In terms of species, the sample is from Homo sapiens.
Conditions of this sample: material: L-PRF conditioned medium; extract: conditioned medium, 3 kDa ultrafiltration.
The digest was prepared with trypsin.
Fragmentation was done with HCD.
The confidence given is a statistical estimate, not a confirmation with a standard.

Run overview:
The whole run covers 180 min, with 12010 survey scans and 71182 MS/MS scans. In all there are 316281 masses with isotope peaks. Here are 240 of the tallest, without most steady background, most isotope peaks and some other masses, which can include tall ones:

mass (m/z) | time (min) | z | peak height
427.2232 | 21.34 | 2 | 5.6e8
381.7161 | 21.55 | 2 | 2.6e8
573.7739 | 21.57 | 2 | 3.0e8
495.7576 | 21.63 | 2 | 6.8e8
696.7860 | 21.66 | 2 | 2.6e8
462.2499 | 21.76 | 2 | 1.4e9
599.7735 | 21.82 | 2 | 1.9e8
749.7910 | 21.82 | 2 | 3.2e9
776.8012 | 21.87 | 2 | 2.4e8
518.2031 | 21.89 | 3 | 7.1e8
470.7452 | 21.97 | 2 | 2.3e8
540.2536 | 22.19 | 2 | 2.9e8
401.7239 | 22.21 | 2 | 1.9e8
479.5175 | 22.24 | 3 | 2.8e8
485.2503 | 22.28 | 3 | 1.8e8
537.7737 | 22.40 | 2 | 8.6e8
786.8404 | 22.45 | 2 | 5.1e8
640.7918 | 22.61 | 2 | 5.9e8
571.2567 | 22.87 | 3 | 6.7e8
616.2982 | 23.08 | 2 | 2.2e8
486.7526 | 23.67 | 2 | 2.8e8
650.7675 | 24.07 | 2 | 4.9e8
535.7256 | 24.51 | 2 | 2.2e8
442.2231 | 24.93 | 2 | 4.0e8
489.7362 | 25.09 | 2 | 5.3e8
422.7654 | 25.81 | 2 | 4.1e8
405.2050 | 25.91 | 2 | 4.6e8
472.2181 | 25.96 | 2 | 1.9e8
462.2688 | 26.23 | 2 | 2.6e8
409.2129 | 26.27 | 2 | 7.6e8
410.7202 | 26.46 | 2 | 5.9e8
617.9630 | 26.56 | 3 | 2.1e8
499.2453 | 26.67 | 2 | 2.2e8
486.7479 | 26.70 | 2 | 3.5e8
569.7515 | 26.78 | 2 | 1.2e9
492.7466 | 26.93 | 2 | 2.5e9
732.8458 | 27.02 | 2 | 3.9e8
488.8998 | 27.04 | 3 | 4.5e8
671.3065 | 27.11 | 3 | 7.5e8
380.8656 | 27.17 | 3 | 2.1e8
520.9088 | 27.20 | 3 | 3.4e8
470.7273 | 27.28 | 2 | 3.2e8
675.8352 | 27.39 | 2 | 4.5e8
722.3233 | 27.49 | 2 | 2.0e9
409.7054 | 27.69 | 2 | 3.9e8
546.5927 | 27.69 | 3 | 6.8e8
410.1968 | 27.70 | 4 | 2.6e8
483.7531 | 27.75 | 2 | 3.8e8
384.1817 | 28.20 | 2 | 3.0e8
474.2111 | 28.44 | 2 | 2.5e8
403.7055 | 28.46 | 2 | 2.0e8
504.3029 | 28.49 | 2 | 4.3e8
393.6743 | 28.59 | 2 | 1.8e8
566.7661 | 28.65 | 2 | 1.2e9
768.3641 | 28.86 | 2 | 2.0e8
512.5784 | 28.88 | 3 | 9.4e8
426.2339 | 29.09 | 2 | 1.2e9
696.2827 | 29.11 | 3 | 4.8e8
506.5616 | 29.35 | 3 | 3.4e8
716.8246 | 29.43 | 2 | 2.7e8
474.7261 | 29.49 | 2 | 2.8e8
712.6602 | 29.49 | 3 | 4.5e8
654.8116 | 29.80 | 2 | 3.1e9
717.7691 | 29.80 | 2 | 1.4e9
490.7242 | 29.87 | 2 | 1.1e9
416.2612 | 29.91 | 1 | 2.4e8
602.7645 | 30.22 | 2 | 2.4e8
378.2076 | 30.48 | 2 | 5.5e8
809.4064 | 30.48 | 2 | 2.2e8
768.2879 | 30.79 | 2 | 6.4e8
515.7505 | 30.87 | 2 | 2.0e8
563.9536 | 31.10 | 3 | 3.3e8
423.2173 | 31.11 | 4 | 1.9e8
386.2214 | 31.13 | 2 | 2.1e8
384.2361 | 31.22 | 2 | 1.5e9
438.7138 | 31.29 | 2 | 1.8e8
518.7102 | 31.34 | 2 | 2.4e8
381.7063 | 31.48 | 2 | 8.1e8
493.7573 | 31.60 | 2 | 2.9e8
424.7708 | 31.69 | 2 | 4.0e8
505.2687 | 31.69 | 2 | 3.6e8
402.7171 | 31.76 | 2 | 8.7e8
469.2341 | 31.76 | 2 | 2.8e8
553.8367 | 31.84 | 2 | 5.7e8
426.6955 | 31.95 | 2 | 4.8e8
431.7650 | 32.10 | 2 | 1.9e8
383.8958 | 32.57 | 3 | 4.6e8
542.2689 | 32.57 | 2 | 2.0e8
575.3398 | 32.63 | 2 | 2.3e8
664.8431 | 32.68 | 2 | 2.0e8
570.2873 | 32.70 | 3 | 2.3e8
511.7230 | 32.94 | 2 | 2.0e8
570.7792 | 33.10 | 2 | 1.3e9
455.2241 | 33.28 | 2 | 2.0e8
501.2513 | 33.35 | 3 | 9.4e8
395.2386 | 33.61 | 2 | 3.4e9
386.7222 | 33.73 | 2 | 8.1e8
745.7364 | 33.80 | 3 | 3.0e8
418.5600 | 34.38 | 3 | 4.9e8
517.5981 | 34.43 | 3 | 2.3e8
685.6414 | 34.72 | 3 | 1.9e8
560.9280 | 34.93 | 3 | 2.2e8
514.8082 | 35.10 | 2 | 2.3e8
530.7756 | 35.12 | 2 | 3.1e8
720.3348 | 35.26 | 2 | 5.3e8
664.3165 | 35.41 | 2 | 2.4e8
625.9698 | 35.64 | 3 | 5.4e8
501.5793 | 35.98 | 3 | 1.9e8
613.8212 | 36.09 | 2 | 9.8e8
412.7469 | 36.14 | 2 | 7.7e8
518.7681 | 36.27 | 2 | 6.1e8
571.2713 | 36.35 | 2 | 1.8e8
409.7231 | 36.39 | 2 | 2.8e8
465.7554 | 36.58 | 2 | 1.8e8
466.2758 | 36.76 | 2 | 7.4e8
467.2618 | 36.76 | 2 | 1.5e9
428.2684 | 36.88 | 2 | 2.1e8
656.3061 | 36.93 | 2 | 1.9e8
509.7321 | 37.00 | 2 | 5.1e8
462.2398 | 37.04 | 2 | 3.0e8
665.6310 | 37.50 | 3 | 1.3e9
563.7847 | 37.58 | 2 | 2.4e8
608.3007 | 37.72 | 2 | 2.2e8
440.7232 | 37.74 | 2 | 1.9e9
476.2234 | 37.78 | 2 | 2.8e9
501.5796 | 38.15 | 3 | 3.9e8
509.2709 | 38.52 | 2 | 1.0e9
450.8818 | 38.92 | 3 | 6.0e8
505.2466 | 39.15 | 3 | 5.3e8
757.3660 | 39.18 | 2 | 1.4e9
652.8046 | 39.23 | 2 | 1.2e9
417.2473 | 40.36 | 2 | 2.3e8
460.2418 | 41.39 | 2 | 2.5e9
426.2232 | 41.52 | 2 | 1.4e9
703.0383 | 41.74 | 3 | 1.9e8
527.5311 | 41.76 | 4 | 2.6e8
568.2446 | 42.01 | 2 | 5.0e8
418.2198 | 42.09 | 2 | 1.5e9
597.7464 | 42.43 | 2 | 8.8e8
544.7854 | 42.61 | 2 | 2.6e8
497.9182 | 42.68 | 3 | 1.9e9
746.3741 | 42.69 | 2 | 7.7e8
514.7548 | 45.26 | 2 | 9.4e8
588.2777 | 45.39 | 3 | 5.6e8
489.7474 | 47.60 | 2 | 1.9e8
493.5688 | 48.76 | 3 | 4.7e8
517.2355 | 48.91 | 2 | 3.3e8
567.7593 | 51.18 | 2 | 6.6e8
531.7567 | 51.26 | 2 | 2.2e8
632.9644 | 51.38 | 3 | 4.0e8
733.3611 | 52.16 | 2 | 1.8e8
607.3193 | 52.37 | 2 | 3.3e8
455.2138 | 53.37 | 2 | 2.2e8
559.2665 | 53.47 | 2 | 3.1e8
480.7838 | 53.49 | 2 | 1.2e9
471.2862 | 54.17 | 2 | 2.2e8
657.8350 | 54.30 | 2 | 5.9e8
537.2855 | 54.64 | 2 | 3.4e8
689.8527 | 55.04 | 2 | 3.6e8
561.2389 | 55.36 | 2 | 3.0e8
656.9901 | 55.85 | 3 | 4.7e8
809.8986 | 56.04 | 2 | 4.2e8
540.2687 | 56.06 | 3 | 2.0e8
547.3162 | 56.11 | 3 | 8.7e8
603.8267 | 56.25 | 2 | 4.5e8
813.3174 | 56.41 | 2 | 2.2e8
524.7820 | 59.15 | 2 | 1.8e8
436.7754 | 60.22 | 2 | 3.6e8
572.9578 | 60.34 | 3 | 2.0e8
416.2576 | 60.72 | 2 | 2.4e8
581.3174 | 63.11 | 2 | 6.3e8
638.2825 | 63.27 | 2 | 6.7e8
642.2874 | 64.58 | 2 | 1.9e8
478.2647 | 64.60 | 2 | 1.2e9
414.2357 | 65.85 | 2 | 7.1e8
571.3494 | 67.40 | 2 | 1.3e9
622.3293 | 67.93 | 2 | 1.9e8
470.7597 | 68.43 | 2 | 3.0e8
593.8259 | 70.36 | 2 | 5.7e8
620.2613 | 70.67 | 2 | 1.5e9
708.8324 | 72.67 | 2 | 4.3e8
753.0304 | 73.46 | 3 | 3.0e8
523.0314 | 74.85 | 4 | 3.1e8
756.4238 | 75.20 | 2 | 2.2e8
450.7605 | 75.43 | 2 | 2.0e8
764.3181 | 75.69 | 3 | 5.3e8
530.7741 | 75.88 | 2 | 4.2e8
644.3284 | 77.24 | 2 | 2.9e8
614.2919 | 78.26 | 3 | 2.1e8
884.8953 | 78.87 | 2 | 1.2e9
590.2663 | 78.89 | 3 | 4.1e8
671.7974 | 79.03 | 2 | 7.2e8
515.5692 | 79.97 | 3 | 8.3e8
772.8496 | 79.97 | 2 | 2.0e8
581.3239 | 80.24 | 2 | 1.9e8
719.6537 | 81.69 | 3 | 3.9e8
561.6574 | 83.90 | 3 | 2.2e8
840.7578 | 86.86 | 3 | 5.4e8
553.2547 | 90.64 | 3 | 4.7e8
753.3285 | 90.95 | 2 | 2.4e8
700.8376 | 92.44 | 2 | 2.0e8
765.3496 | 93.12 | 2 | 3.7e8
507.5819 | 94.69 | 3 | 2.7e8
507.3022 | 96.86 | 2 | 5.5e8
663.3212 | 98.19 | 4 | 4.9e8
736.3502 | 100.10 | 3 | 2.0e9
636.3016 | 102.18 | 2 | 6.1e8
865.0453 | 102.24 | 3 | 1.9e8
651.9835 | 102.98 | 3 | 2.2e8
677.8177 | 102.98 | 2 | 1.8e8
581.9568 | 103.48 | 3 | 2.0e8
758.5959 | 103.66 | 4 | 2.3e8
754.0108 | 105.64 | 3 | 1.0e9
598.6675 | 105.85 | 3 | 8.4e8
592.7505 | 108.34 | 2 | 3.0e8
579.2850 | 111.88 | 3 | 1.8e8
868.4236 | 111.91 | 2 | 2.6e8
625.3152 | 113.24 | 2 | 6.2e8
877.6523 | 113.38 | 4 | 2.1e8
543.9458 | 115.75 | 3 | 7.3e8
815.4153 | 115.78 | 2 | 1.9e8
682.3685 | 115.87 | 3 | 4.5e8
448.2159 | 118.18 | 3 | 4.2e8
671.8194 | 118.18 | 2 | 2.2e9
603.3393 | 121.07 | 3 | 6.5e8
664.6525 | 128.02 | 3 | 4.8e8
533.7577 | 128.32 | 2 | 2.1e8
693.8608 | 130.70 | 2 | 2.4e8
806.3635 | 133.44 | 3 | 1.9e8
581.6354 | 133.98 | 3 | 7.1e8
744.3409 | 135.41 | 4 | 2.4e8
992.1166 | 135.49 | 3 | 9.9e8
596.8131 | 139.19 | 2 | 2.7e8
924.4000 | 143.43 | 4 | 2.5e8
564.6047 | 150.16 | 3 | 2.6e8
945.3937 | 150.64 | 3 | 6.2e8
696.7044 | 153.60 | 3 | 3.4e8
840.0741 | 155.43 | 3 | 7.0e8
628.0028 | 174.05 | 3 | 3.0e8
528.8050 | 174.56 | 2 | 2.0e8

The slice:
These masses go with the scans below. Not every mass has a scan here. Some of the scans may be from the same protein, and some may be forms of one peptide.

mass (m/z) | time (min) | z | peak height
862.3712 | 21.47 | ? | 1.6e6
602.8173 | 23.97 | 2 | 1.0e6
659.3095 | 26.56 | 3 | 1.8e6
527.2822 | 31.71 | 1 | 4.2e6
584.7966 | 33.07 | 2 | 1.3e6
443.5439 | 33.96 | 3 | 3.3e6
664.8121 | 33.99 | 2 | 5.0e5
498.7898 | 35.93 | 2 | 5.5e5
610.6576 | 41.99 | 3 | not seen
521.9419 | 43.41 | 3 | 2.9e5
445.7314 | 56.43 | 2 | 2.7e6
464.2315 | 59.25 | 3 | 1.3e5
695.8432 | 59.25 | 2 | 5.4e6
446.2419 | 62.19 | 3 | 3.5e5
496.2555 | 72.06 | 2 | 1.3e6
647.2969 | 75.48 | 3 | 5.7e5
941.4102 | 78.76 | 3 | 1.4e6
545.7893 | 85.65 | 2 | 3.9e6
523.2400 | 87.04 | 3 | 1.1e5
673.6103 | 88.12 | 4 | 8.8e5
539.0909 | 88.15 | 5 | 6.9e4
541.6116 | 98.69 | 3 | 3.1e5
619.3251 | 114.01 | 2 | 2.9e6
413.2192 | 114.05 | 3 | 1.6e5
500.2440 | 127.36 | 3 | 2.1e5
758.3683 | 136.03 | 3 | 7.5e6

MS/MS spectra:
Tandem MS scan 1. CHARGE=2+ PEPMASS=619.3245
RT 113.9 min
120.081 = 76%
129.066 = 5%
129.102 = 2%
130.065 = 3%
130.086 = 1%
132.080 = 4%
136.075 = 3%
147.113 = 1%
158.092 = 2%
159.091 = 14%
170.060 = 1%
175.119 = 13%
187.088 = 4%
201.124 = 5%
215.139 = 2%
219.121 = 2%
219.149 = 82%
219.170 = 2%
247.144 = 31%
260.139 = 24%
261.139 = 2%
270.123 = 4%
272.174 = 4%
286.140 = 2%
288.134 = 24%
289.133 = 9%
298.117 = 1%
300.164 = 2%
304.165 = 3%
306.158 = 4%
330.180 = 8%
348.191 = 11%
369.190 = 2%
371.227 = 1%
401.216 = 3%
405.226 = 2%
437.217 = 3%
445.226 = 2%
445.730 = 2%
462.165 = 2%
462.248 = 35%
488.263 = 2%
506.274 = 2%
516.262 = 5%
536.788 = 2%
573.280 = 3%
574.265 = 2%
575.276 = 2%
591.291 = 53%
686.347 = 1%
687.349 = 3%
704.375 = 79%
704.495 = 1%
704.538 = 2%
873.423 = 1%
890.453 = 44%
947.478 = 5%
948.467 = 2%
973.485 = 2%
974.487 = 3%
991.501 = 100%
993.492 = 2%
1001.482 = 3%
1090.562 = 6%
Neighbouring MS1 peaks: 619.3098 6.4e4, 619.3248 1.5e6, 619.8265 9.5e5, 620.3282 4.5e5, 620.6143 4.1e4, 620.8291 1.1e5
Peak labels: {"175.119": "y1", "306.158": "y2", "405.226": "y3", "462.248": "y4", "591.291": "y5", "704.375": "y6", "890.453": "y7", "445.730": "y7(2+)", "991.501": "y8", "1090.562": "y9", "247.144": "b2", "348.191": "b3", "158.092": "y1-17", "289.133": "y2-17", "445.226": "y4-17", "573.280": "y5-18", "574.265": "y5-17", "687.349": "y6-17", "873.423": "y7-17", "437.217": "y7-17(2+)", "973.485": "y8-18", "536.788": "y9-18(2+)", "330.180": "b3-18", "516.262": "b4-18", "219.149": "a2", "201.124": "int VT", "260.139": "int TW-28", "270.123": "int TW-18", "286.140": "int EGV", "288.134": "int TW", "401.216": "int TWI", "120.081": "immonium F", "159.091": "immonium W"}
Proposed sequence: FVTWIEGVMR, probability 0.99

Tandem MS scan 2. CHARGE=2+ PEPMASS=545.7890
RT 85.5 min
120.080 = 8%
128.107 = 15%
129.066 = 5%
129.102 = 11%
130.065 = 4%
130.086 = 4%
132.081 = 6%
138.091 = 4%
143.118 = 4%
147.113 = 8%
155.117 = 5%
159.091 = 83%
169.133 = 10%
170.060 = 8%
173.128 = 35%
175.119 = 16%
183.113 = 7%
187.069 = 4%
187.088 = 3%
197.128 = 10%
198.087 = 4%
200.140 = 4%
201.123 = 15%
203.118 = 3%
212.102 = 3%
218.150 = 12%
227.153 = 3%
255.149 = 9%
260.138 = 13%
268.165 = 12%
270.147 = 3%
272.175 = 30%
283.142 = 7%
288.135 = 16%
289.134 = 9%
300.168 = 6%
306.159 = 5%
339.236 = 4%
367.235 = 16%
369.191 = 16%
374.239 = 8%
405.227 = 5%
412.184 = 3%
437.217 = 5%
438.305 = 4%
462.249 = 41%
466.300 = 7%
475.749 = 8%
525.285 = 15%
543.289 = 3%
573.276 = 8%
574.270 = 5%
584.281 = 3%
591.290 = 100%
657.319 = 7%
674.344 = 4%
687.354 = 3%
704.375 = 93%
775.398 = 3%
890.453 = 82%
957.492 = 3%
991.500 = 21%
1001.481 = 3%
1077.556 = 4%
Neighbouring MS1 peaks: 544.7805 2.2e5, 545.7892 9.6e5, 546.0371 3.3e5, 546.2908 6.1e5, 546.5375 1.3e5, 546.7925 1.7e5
Against scan 1, the neutral mass is about 147.07 Da lighter. Recurring here: that scan's y1, y2, y3, y4, y5, y6, y7 and y8. Shifted by that mass: scan 1's b3 to 201.123 (b2 here).
Peak labels: {"175.119": "y1", "306.159": "y2", "405.227": "y3", "462.249": "y4", "591.290": "y5", "704.375": "y6", "890.453": "y7", "991.500": "y8", "201.123": "b2", "289.134": "y2-17", "573.276": "y5-18", "574.270": "y5-17", "687.354": "y6-17", "437.217": "y7-17(2+)", "183.113": "b2-18", "369.191": "b3-18", "173.128": "a2", "187.069": "int EG", "260.138": "int TW-28", "272.175": "int WI-28", "288.135": "int TW", "300.168": "int WI", "159.091": "immonium W"}
Proposed sequence: VTWIEGVMR, probability 0.99

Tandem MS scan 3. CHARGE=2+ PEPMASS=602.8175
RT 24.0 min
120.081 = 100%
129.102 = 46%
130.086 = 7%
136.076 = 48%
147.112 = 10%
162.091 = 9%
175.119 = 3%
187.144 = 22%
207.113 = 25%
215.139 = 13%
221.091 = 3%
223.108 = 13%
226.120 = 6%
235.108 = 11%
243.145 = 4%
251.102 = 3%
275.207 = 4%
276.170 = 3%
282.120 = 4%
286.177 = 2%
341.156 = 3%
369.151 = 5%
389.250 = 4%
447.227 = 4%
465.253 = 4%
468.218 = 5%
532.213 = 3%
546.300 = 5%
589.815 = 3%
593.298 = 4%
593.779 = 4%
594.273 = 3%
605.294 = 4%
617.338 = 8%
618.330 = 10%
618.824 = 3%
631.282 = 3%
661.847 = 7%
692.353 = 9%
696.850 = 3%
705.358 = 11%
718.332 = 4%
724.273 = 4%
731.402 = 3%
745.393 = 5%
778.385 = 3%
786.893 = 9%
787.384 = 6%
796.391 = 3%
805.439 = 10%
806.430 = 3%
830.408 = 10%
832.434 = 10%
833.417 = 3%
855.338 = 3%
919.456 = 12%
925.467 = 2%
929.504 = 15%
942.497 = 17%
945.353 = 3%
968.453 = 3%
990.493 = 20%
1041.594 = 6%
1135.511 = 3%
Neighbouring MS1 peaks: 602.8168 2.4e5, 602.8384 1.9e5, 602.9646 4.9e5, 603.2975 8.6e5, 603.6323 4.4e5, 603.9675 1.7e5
Peak labels: {"175.119": "y1", "447.227": "y4", "546.300": "y5", "617.338": "y6", "745.393": "y7", "832.434": "y8", "919.456": "y9", "990.493": "y10", "215.139": "b2", "286.177": "b3", "187.144": "a2"}
Proposed sequence: TLASSQAVSNAR, probability 0.99

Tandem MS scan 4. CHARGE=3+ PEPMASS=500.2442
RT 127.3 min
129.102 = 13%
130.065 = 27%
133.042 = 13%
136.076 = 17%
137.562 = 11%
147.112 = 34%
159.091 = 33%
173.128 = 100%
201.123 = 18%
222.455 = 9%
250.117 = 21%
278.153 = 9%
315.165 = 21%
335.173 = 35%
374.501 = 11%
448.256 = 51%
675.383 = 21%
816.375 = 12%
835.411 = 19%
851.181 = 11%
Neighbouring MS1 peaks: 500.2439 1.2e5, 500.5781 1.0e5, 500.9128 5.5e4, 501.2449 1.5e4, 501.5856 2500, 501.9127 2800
Peak labels: {"147.112": "y1", "278.153": "y2", "335.173": "y3", "448.256": "y4", "675.383": "y6", "835.411": "y7", "201.123": "b2", "315.165": "b3", "129.102": "y1-18", "173.128": "a2", "133.042": "immonium C(cam)", "136.076": "immonium Y", "159.091": "immonium W"}
Proposed sequence: SLNYWC(+57.02)NLLGMK, probability 0.99

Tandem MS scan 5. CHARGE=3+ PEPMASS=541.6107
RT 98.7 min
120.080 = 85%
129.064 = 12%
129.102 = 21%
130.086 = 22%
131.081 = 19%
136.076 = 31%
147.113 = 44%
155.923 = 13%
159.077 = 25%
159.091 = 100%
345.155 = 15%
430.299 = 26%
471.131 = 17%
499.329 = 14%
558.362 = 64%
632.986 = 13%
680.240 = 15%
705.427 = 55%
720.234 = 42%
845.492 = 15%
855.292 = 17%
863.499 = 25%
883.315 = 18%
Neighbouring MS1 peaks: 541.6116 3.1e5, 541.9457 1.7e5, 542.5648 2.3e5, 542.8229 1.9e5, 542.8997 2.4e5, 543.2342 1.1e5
Peak labels: {"147.113": "y1", "430.299": "y4", "558.362": "y6", "705.427": "y7", "863.499": "y9", "159.077": "b2", "345.155": "b3", "129.102": "y1-18", "130.086": "y1-17", "845.492": "y9-18", "131.081": "a2", "129.064": "int GA", "120.080": "immonium F", "159.091": "immonium W"}
Proposed sequence: TGWGETQGTFGAGLLK, probability 0.90

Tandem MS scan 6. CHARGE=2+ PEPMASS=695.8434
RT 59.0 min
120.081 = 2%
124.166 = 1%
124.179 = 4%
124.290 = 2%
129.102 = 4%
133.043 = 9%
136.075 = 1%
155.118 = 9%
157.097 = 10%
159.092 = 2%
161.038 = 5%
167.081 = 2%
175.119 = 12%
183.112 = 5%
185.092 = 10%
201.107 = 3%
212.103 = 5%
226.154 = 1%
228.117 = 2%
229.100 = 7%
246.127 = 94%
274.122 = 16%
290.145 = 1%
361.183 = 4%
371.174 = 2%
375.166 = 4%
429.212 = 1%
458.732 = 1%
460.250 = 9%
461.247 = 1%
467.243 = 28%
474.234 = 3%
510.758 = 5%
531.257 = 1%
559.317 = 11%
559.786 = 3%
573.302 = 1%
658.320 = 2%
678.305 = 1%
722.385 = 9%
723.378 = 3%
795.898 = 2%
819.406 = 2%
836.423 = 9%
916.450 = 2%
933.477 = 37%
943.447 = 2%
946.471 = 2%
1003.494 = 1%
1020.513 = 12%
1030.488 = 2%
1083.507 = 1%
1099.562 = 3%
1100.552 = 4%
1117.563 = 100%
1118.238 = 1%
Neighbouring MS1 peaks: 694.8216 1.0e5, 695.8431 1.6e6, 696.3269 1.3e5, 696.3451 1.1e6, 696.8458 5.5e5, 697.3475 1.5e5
Peak labels: {"175.119": "y1", "290.145": "y2", "361.183": "y3", "460.250": "y4", "559.317": "y5", "722.385": "y6", "836.423": "y7", "933.477": "y8", "467.243": "y8(2+)", "1020.513": "y9", "510.758": "y9(2+)", "1117.563": "y10", "274.122": "b2", "371.174": "b3", "819.406": "y7-17", "916.450": "y8-17", "458.732": "y8-17(2+)", "133.043": "a1", "246.127": "a2", "157.097": "int PS-28", "167.081": "int PS-18", "185.092": "int PS", "212.103": "int PN", "375.166": "int PNY", "474.234": "int PNYV", "573.302": "int PNYVV", "658.320": "int PSPNYV", "136.075": "immonium Y"}
Proposed sequence: C(+57.02)LPSPNYVVADR, probability 0.99

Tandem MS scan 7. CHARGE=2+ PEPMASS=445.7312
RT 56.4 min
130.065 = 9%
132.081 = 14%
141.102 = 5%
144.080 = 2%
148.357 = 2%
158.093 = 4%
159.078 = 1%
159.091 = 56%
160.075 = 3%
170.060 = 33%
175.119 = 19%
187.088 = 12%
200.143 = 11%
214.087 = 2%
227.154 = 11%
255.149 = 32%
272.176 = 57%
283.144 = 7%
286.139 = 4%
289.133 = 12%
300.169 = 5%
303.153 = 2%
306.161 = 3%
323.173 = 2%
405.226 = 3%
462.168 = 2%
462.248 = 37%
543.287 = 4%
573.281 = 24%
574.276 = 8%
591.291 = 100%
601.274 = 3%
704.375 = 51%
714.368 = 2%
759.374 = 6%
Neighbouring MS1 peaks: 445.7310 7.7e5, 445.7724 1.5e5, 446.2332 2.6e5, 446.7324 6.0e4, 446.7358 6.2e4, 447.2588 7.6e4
Against scan 2, the neutral mass is about 200.12 Da lighter. Shared peaks include that scan's y1, y2, y3, y4, y5 and y6.
Peak labels: {"175.119": "y1", "306.161": "y2", "405.226": "y3", "462.248": "y4", "591.291": "y5", "704.375": "y6", "300.169": "b2", "158.093": "y1-17", "289.133": "y2-17", "573.281": "y5-18", "272.176": "a2", "286.139": "int EGV", "159.091": "immonium W"}
Proposed sequence: WIEGVMR, probability 0.99

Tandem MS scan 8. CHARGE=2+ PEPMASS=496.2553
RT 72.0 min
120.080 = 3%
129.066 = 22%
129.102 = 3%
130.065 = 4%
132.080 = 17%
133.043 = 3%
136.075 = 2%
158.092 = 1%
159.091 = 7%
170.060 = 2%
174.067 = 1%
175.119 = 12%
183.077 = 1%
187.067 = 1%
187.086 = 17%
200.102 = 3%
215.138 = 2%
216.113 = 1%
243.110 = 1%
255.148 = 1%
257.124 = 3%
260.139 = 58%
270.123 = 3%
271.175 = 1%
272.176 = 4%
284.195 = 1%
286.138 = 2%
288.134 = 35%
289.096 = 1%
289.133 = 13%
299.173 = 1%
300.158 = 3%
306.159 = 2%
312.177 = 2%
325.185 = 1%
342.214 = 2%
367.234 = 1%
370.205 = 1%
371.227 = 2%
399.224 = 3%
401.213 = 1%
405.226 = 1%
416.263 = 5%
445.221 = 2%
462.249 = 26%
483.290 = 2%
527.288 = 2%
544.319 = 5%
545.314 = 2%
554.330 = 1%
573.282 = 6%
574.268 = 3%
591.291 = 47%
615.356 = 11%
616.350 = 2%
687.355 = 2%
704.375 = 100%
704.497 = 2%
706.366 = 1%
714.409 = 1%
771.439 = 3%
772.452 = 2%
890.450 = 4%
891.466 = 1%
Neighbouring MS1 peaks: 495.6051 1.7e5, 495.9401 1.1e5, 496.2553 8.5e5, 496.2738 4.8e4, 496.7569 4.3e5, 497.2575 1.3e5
Compared with scan 2, the neutral mass is about 99.07 Da lighter. The peaks in common include scan 2's y1, y2, y3, y4, y5, y6 and y7.
Peak labels: {"175.119": "y1", "306.159": "y2", "405.226": "y3", "462.249": "y4", "591.291": "y5", "704.375": "y6", "890.450": "y7", "288.134": "b2", "158.092": "y1-17", "289.133": "y2-17", "445.221": "y4-17", "573.282": "y5-18", "574.268": "y5-17", "687.355": "y6-17", "270.123": "b2-18", "260.139": "a2", "286.138": "int EGV", "399.224": "int IEGV", "159.091": "immonium W"}
Proposed sequence: TWIEGVMR, probability 0.99

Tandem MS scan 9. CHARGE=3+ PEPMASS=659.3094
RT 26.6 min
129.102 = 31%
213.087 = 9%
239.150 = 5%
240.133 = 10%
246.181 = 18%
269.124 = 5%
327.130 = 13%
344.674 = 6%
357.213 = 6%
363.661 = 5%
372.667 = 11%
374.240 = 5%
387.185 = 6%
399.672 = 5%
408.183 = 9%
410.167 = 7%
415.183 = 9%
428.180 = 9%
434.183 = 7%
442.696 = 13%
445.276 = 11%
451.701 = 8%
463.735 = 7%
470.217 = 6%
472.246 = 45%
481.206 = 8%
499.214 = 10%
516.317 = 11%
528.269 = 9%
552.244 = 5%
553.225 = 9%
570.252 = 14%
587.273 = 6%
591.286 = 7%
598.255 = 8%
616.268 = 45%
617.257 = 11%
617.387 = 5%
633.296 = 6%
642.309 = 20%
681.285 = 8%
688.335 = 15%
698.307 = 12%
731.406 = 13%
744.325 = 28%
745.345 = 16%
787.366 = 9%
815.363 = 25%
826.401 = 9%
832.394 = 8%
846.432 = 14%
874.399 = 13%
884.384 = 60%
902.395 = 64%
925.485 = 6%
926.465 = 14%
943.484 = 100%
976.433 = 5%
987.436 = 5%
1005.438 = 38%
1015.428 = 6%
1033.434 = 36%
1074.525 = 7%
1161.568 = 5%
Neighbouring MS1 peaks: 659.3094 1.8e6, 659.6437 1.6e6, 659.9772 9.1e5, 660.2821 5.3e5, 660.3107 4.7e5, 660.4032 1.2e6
Peak labels: {"445.276": "y4", "846.432": "y7", "943.484": "y8", "472.246": "y8(2+)", "1074.525": "y9", "616.268": "b5", "744.325": "b6", "372.667": "b6(2+)", "815.363": "b7", "408.183": "b7(2+)", "902.395": "b8", "451.701": "b8(2+)", "1033.434": "b9", "129.102": "y1-18", "926.465": "y8-17", "463.735": "y8-17(2+)", "269.124": "b2-17", "598.255": "b5-18", "363.661": "b6-18(2+)", "399.672": "b7-17(2+)", "884.384": "b8-18", "442.696": "b8-18(2+)", "1015.428": "b9-18", "787.366": "a7", "874.399": "a8", "1005.438": "a9", "499.214": "int PE(+57.02)NT"}
Proposed sequence: ERNTDQASMPE(+57.02)NTVAQK, probability 0.35; another sequence or form, probability 0.65

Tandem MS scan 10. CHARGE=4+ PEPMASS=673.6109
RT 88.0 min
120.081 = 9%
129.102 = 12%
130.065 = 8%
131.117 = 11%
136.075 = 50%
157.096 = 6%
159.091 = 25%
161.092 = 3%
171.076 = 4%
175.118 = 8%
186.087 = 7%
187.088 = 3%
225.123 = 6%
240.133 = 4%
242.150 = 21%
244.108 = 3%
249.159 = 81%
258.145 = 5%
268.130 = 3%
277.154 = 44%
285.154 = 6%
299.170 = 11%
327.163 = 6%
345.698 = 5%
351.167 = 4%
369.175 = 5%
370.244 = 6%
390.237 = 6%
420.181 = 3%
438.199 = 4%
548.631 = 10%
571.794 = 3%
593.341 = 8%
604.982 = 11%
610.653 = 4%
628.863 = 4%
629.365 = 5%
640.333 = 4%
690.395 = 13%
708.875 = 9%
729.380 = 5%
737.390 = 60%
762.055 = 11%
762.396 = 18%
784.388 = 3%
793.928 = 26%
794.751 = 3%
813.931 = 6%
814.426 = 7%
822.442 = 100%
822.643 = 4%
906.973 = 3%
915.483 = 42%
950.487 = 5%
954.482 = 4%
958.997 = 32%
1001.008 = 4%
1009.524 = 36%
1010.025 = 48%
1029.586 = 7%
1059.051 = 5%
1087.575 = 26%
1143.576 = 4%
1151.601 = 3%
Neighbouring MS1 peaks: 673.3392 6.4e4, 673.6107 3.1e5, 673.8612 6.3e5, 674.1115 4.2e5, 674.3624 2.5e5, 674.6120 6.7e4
Peak labels: {"175.118": "y1", "593.341": "y5", "690.395": "y6", "345.698": "y6(2+)", "1029.586": "y9", "628.863": "y11(2+)", "708.875": "y12(2+)", "737.390": "y13(2+)", "793.928": "y14(2+)", "822.442": "y15(2+)", "548.631": "y15(3+)", "915.483": "y16(2+)", "610.653": "y16(3+)", "958.997": "y17(2+)", "1009.524": "y18(2+)", "1059.051": "y19(2+)", "1087.575": "y20(2+)", "1151.601": "y21(2+)", "277.154": "b2", "390.237": "b3", "813.931": "y15-17(2+)", "906.973": "y16-17(2+)", "950.487": "y17-17(2+)", "1001.008": "y18-17(2+)", "249.159": "a2", "129.102": "int GV-28", "157.096": "int GV", "186.087": "int QG", "240.133": "int GVT-18", "242.150": "int LQ", "244.108": "int WG", "258.145": "int GVT", "285.154": "int QGV", "299.170": "int LQG", "136.075": "immonium Y", "159.091": "immonium W", "629.365": "y11(2+) M+1", "814.426": "y15-17(2+) M+1", "1010.025": "y18(2+) M+1"}
Proposed sequence: YILQGVTSWGLGC(+57.02)ARPNKPGVYVR, probability 0.99

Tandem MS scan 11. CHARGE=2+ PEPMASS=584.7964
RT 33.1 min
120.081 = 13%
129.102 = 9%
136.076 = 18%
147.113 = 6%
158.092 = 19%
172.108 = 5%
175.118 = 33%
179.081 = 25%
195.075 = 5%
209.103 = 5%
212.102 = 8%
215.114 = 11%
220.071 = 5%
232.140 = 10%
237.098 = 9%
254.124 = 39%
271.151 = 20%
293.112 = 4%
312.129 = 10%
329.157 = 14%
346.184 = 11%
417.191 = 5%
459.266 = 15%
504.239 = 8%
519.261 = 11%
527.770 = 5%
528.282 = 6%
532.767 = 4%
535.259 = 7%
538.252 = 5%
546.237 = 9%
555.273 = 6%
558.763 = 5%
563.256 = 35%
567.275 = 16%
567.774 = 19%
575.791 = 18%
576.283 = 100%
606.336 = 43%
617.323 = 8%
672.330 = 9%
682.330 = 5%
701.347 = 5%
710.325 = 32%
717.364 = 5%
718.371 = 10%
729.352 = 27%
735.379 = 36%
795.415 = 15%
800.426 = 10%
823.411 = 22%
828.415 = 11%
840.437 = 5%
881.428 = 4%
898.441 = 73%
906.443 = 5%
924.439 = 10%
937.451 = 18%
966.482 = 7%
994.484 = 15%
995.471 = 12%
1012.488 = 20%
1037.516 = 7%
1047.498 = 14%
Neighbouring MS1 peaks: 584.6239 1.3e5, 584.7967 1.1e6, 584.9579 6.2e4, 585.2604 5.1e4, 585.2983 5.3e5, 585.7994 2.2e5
Peak labels: {"175.118": "y1", "232.140": "y2", "346.184": "y3", "459.266": "y4", "606.336": "y5", "735.379": "y6", "898.441": "y7", "527.770": "y8(2+)", "271.151": "b2", "563.256": "b4", "710.325": "b5", "823.411": "b6", "937.451": "b7", "994.484": "b8", "158.092": "y1-17", "215.114": "y2-17", "329.157": "y3-17", "717.364": "y6-18", "1037.516": "y8-17", "519.261": "y8-17(2+)", "254.124": "b2-17", "417.191": "b3-17", "546.237": "b4-17", "535.259": "a4", "682.330": "a5", "795.415": "a6", "966.482": "a8", "575.791": "parent-18(2+)", "576.283": "parent-17(2+)", "293.112": "int YE", "120.081": "immonium F", "136.076": "immonium Y"}
Proposed sequence: NRYEFLNGR, probability 0.99

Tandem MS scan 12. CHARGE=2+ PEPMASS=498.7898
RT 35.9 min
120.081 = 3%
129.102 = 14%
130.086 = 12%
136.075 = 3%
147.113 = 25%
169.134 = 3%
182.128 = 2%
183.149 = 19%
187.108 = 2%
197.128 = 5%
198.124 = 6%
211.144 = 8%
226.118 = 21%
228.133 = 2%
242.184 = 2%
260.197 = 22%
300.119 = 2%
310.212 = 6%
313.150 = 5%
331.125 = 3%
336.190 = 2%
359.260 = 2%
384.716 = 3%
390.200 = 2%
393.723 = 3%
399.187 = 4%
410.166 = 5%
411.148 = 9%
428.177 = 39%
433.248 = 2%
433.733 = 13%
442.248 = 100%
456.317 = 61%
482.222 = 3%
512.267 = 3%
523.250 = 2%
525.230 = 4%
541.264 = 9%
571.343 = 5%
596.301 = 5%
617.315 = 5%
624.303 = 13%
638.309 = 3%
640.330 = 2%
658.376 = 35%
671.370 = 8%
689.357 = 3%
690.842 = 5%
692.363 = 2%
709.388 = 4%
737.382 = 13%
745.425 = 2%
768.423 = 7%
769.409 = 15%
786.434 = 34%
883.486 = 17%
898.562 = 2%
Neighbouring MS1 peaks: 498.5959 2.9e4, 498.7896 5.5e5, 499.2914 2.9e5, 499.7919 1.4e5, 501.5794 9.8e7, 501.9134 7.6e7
Peak labels: {"147.113": "y1", "260.197": "y2", "359.260": "y3", "456.317": "y4", "571.343": "y5", "658.376": "y6", "786.434": "y7", "393.723": "y7(2+)", "883.486": "y8", "442.248": "y8(2+)", "211.144": "b2", "541.264": "b5", "638.309": "b6", "737.382": "b7", "129.102": "y1-18", "130.086": "y1-17", "242.184": "y2-18", "768.423": "y7-18", "769.409": "y7-17", "384.716": "y7-18(2+)", "433.733": "y8-17(2+)", "523.250": "b5-18", "183.149": "a2", "709.388": "a7", "169.134": "int PV-28", "197.128": "int PV", "198.124": "int PQ-28", "226.118": "int PQ", "300.119": "int SDP", "310.212": "int PVL", "313.150": "int PQS", "331.125": "int QSD", "399.187": "int SDPV", "428.177": "int PQSD", "525.230": "int PQSDP"}
Proposed sequence: LPQSDPVLK, probability 0.99

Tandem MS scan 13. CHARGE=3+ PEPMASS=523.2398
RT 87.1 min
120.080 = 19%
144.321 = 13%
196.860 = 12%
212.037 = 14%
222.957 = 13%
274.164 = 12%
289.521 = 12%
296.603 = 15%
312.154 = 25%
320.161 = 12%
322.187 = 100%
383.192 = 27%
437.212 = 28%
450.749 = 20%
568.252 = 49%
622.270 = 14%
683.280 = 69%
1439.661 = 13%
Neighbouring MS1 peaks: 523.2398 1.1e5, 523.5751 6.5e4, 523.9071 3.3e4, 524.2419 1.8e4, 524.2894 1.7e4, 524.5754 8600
Peak labels: {"322.187": "y2", "437.212": "y3", "568.252": "y4", "683.280": "y5", "312.154": "b3", "383.192": "b4", "120.080": "immonium F"}
Proposed sequence: DPVASTSNLDMDFR, probability 0.90

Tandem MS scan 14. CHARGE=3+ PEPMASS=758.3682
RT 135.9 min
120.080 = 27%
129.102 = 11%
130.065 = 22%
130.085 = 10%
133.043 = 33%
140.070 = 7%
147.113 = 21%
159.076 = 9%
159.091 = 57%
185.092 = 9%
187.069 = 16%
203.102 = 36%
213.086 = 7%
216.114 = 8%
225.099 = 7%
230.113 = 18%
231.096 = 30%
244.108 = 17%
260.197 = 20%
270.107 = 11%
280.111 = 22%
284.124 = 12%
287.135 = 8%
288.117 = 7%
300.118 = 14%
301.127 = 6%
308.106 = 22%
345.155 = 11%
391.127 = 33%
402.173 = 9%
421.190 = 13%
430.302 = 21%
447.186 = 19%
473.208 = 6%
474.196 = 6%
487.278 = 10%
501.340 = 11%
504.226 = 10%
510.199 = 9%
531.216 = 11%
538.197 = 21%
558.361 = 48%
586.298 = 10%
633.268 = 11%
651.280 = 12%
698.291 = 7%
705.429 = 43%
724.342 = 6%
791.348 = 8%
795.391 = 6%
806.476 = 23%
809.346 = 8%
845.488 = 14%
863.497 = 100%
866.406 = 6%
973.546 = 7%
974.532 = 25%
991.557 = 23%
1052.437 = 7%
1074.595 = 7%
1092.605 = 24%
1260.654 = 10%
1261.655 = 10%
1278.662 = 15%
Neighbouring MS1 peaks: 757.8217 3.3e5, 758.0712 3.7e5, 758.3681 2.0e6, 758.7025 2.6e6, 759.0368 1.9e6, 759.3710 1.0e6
Against scan 5, this peptide measures about 650.27 Da heavier. Recurring here: that scan's y1, y4, y6, y7 and y9. Shifted by that mass: that scan's b2 to 809.346 (b7 here).
Peak labels: {"147.113": "y1", "260.197": "y2", "430.302": "y4", "501.340": "y5", "558.361": "y6", "705.429": "y7", "806.476": "y8", "863.497": "y9", "991.557": "y10", "1092.605": "y11", "1278.662": "y13", "231.096": "b2", "391.127": "b3", "538.197": "b4", "651.280": "b5", "809.346": "b7", "129.102": "y1-18", "130.085": "y1-17", "845.488": "y9-18", "973.546": "y10-18", "974.532": "y10-17", "487.278": "y10-18(2+)", "1074.595": "y11-18", "1260.654": "y13-18", "213.086": "b2-18", "633.268": "b5-18", "203.102": "a2", "510.199": "a4", "159.076": "int TG", "187.069": "int GE", "216.114": "int GW-28", "230.113": "int TQ", "244.108": "int GW", "270.107": "int GET-18", "280.111": "int C(+57.02)F-28", "287.135": "int TQG", "288.117": "int GET", "301.127": "int GWG", "308.106": "int C(+57.02)F", "345.155": "int TGW", "421.190": "int C(+57.02)FI", "474.196": "int WGET", "120.080": "immonium F", "133.043": "immonium C(cam)", "159.091": "immonium W", "1261.655": "y13-18 M+1"}
Proposed sequence: TEC(+57.02)FITGWGETQGTFGAGLLK, probability 0.99

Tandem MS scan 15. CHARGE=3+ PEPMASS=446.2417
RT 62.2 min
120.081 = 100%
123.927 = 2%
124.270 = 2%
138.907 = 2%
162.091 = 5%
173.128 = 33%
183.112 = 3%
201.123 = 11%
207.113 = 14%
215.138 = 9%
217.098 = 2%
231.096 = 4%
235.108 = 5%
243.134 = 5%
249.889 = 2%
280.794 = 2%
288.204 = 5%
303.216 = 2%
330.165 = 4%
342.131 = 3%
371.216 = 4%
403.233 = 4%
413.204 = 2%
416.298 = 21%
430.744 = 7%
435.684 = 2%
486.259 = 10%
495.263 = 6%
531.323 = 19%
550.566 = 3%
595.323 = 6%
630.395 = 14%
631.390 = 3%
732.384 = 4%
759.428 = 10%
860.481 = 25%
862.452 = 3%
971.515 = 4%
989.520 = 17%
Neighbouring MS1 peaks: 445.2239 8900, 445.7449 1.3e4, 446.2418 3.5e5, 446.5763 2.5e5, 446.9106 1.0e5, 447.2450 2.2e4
Peak labels: {"303.216": "y2", "416.298": "y3", "531.323": "y4", "630.395": "y5", "759.428": "y6", "860.481": "y7", "430.744": "y7(2+)", "989.520": "y8", "495.263": "y8(2+)", "595.323": "y10(2+)", "235.108": "b2", "371.216": "y6-18(2+)", "971.515": "y8-18", "486.259": "y8-18(2+)", "217.098": "b2-18", "207.113": "a2", "173.128": "int SL-28", "183.112": "int SL-18", "201.123": "int SL", "215.138": "int LE-28", "231.096": "int ET", "243.134": "int LE", "330.165": "int SLE", "120.081": "immonium F"}
Proposed sequence: FSLETEVDLRK, probability 0.99

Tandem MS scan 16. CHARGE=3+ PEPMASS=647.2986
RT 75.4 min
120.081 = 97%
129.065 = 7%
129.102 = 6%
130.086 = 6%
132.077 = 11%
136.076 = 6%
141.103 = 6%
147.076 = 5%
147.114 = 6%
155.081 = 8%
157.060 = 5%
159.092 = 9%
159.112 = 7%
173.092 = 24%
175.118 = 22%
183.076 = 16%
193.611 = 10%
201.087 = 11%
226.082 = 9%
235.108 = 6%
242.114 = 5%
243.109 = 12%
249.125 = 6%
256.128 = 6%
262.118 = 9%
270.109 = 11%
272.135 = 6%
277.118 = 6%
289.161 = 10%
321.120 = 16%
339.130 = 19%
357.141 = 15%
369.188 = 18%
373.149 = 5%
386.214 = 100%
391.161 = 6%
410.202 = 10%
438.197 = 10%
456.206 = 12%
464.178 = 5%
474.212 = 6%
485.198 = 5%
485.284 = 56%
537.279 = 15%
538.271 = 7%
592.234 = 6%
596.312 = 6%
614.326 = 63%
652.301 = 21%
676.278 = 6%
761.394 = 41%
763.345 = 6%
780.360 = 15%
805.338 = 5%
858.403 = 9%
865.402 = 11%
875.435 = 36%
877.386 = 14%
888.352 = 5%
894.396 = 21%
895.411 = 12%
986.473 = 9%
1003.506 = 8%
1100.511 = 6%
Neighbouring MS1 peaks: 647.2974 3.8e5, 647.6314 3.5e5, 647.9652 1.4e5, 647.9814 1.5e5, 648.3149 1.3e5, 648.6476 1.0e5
Peak labels: {"175.118": "y1", "289.161": "y2", "386.214": "y3", "193.611": "y3(2+)", "485.284": "y4", "614.326": "y5", "761.394": "y6", "875.435": "y7", "201.087": "b2", "676.278": "b7", "272.135": "y2-17", "369.188": "y3-17", "596.312": "y5-18", "858.403": "y7-17", "986.473": "y8-17", "1100.511": "y9-17", "183.076": "b2-18", "270.109": "b3-18", "357.141": "b4-18", "456.206": "b5-18", "805.338": "b8-18", "173.092": "a2", "243.109": "int NQ", "249.125": "int FE-28", "262.118": "int FN", "277.118": "int FE", "373.149": "int NFE-18", "391.161": "int NFE", "464.178": "int SDFN", "120.081": "immonium F"}
Proposed sequence: EASSVSDFNQNFEVPNR, probability 0.99

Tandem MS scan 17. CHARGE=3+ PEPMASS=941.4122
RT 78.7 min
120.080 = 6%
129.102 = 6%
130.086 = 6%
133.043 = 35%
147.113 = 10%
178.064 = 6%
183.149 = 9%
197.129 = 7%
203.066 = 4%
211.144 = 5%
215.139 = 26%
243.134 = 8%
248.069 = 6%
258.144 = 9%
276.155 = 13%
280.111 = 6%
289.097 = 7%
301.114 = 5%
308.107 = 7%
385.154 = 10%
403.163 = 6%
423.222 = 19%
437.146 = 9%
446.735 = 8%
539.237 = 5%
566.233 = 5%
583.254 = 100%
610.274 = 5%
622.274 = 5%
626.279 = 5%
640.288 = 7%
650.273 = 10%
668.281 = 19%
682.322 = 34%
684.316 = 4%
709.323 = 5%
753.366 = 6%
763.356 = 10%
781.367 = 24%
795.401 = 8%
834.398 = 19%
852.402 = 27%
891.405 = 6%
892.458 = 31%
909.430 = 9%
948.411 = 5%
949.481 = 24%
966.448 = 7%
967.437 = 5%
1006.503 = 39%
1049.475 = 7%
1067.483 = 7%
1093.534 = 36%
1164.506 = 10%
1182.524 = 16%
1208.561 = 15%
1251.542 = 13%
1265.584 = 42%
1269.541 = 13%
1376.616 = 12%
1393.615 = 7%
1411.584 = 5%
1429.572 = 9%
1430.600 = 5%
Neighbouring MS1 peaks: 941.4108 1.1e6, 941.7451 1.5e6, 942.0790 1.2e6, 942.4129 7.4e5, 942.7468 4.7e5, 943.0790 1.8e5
Peak labels: {"147.113": "y1", "276.155": "y2", "423.222": "y3", "583.254": "y4", "682.322": "y5", "795.401": "y6", "892.458": "y7", "446.735": "y7(2+)", "949.481": "y8", "1006.503": "y9", "1093.534": "y10", "1208.561": "y11", "1265.584": "y12", "243.134": "b2", "403.163": "b3", "668.281": "b6", "781.367": "b7", "852.402": "b8", "909.430": "b9", "966.448": "b10", "1067.483": "b11", "1182.524": "b12", "1269.541": "b13", "1429.572": "b14", "129.102": "y1-18", "130.086": "y1-17", "258.144": "y2-18", "566.233": "y4-17", "1376.616": "y13-17", "385.154": "b3-18", "650.273": "b6-18", "763.356": "b7-18", "834.398": "b8-18", "891.405": "b9-18", "1049.475": "b11-18", "1164.506": "b12-18", "1251.542": "b13-18", "626.279": "b13-18(2+)", "1411.584": "b14-18", "215.139": "a2", "640.288": "a6", "753.366": "a7", "183.149": "int PL-28", "203.066": "int DS", "211.144": "int PL", "248.069": "int SC(+57.02)", "280.111": "int C(+57.02)F-28", "289.097": "int C(+57.02)Q", "301.114": "int QGD", "308.107": "int C(+57.02)F", "437.146": "int C(+57.02)FE", "120.080": "immonium F", "133.043": "immonium C(cam)"}
Proposed sequence: ELC(+57.02)AGHLAGGTDSC(+57.02)QGDSGGPLVC(+57.02)FEK, probability 0.99

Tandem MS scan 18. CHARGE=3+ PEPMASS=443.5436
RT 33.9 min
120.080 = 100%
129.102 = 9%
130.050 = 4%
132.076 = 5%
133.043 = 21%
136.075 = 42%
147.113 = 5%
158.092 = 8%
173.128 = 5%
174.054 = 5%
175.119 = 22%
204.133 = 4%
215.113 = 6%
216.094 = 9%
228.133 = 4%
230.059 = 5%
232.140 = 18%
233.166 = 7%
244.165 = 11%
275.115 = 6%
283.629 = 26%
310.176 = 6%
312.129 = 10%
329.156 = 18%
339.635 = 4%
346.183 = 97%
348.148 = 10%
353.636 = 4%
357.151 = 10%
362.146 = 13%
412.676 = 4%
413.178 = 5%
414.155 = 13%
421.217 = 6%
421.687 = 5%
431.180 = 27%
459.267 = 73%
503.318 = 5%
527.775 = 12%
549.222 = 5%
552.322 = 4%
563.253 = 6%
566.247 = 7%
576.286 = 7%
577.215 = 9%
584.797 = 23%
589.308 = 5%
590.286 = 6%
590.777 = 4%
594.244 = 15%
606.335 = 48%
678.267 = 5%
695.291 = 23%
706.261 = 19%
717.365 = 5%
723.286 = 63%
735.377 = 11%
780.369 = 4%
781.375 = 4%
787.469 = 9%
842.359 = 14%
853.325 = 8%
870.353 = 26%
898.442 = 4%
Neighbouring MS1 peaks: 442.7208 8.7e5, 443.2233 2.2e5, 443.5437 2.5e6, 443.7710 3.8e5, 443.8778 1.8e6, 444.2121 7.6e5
Against scan 11, this peptide measures about 160.03 Da heavier. Recurring here: that scan's y1, y2, y3, y4, y5, y6, y7 and y8(2+). Shifted by that mass: scan 11's b2 to 431.180 (b3 here), b4 to 723.286 (b5 here), b5 to 870.353 (b6 here).
Peak labels: {"175.119": "y1", "232.140": "y2", "346.183": "y3", "459.267": "y4", "606.335": "y5", "735.377": "y6", "898.442": "y7", "527.775": "y8(2+)", "584.797": "y9(2+)", "431.180": "b3", "216.094": "b3(2+)", "594.244": "b4", "723.286": "b5", "362.146": "b5(2+)", "870.353": "b6", "158.092": "y1-17", "215.113": "y2-17", "329.156": "y3-17", "589.308": "y5-17", "717.365": "y6-18", "576.286": "y9-17(2+)", "414.155": "b3-17", "577.215": "b4-17", "706.261": "b5-17", "353.636": "b5-17(2+)", "853.325": "b6-17", "133.043": "a1", "566.247": "a4", "695.291": "a5", "842.359": "a6", "228.133": "int LN", "563.253": "int NRYE", "120.080": "immonium F", "136.075": "immonium Y"}
Proposed sequence: C(+57.02)NRYEFLNGR, probability 0.99

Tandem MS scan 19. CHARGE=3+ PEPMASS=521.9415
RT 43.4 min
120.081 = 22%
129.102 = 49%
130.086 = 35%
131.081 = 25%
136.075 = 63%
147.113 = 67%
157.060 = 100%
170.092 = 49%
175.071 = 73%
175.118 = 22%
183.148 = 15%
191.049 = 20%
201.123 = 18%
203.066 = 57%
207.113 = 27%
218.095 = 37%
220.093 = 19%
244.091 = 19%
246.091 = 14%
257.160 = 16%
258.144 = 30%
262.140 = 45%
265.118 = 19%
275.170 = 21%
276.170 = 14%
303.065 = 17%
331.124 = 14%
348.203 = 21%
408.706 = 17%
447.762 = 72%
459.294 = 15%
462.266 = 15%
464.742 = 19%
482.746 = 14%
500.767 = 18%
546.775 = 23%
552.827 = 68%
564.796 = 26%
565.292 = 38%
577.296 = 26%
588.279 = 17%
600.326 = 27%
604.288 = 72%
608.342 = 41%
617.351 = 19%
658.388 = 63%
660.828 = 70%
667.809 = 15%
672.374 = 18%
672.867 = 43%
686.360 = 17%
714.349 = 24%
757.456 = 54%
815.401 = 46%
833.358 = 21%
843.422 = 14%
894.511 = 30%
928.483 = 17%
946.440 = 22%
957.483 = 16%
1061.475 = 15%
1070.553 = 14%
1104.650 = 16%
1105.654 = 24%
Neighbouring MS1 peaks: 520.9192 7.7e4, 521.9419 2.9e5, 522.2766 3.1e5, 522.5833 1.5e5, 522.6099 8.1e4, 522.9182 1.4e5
Peak labels: {"147.113": "y1", "275.170": "y2", "459.294": "y4", "658.388": "y6", "757.456": "y7", "894.511": "y8", "447.762": "y8(2+)", "1104.650": "y10", "552.827": "y10(2+)", "617.351": "y11(2+)", "203.066": "b2", "331.124": "b3", "129.102": "y1-18", "130.086": "y1-17", "257.160": "y2-18", "258.144": "y2-17", "608.342": "y11-18(2+)", "672.374": "y12-18(2+)", "672.867": "y12-17(2+)", "175.071": "a2", "348.203": "int PLH"}
Proposed sequence: SDQEPLHVAQALQK, probability 0.99

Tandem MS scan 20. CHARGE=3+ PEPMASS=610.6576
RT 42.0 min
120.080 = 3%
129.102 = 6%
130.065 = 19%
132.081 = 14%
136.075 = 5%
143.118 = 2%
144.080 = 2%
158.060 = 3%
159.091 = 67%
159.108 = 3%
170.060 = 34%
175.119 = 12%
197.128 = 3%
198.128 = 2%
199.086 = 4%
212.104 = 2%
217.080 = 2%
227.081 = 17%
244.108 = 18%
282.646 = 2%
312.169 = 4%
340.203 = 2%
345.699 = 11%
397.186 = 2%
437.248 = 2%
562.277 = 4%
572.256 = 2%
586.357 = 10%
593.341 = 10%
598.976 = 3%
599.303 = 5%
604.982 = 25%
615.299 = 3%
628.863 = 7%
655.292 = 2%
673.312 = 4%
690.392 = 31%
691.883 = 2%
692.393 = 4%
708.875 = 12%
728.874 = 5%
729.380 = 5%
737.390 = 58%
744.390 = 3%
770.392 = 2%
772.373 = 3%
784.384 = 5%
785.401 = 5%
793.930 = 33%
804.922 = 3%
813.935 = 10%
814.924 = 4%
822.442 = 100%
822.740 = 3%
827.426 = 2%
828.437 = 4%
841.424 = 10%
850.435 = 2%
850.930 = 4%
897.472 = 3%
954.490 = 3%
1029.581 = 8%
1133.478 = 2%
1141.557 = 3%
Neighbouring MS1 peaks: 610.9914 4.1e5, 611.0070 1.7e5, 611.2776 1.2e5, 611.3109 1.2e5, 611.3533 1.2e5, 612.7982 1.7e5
Compared with scan 10, this peptide measures about 861.46 Da lighter. Recurring here: scan 10's y6, y6(2+), y9, y11(2+), y12(2+), y13(2+), y14(2+) and y15(2+).
Peak labels: {"175.119": "y1", "437.248": "y3", "593.341": "y5", "690.392": "y6", "345.699": "y6(2+)", "1029.581": "y9", "628.863": "y11(2+)", "708.875": "y12(2+)", "737.390": "y13(2+)", "793.930": "y14(2+)", "822.442": "y15(2+)", "244.108": "b2", "728.874": "y13-17(2+)", "813.935": "y15-17(2+)", "562.277": "b10-17(2+)", "604.982": "parent-17(3+)", "212.104": "int PN", "136.075": "immonium Y", "159.091": "immonium W", "729.380": "y13-17(2+) M+1"}
Proposed sequence: WGLGC(+57.02)ARPNKPGVYVR, probability 0.99

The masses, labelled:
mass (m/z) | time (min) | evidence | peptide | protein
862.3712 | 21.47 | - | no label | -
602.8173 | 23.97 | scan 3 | TLASSQAVSNAR | GLOD4
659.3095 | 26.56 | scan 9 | ERNTDQASMPE(+57.02)NTVAQK (only a guess) | MYH10, if the peptide is right
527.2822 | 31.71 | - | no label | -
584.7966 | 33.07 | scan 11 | NRYEFLNGR | PLG
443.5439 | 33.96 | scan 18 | C(+57.02)NRYEFLNGR | PLG
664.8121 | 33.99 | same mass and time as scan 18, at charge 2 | C(+57.02)NRYEFLNGR | PLG
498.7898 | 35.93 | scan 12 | LPQSDPVLK | GLOD4
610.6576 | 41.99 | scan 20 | WGLGC(+57.02)ARPNKPGVYVR | PLG
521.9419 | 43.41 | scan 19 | SDQEPLHVAQALQK | SERPINE1
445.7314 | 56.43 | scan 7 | WIEGVMR | PLG
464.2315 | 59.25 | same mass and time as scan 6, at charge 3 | C(+57.02)LPSPNYVVADR | PLG
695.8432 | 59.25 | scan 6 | C(+57.02)LPSPNYVVADR | PLG
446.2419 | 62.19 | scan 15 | FSLETEVDLRK | SERPINE1
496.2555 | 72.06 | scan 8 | TWIEGVMR | PLG
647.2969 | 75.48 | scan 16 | EASSVSDFNQNFEVPNR | MNDA
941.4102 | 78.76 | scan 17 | ELC(+57.02)AGHLAGGTDSC(+57.02)QGDSGGPLVC(+57.02)FEK | PLG
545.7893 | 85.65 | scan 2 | VTWIEGVMR | PLG
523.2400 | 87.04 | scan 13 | DPVASTSNLDMDFR | PLTP
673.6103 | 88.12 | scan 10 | YILQGVTSWGLGC(+57.02)ARPNKPGVYVR | PLG
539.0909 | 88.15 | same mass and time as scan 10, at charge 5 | YILQGVTSWGLGC(+57.02)ARPNKPGVYVR | PLG
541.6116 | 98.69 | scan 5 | TGWGETQGTFGAGLLK | PLG
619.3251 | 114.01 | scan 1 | FVTWIEGVMR | PLG
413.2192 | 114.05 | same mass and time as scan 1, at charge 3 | FVTWIEGVMR | PLG
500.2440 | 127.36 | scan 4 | SLNYWC(+57.02)NLLGMK | GLOD4
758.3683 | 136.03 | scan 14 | TEC(+57.02)FITGWGETQGTFGAGLLK | PLG

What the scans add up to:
- Scans 1, 2, 5, 6, 7, 8, 10, 11, 14, 17, 18 and 20: 12 peptides of Plasminogen (PLG, P00747). These scans cover residues 685-717, 729-738, 743-769, 772-795 and 799-808 of its 810 residues.
- Scans 3, 4 and 12: 3 peptides of Glyoxalase domain-containing protein 4 (GLOD4, Q9HC38). These scans cover residues 105-116, 147-155 and 166-177 of its 313 residues.
- Scans 15 and 19: 2 peptides of Plasminogen activator inhibitor 1 (SERPINE1, P05121). These scans cover residues 301-311 and 333-346 of its 402 residues.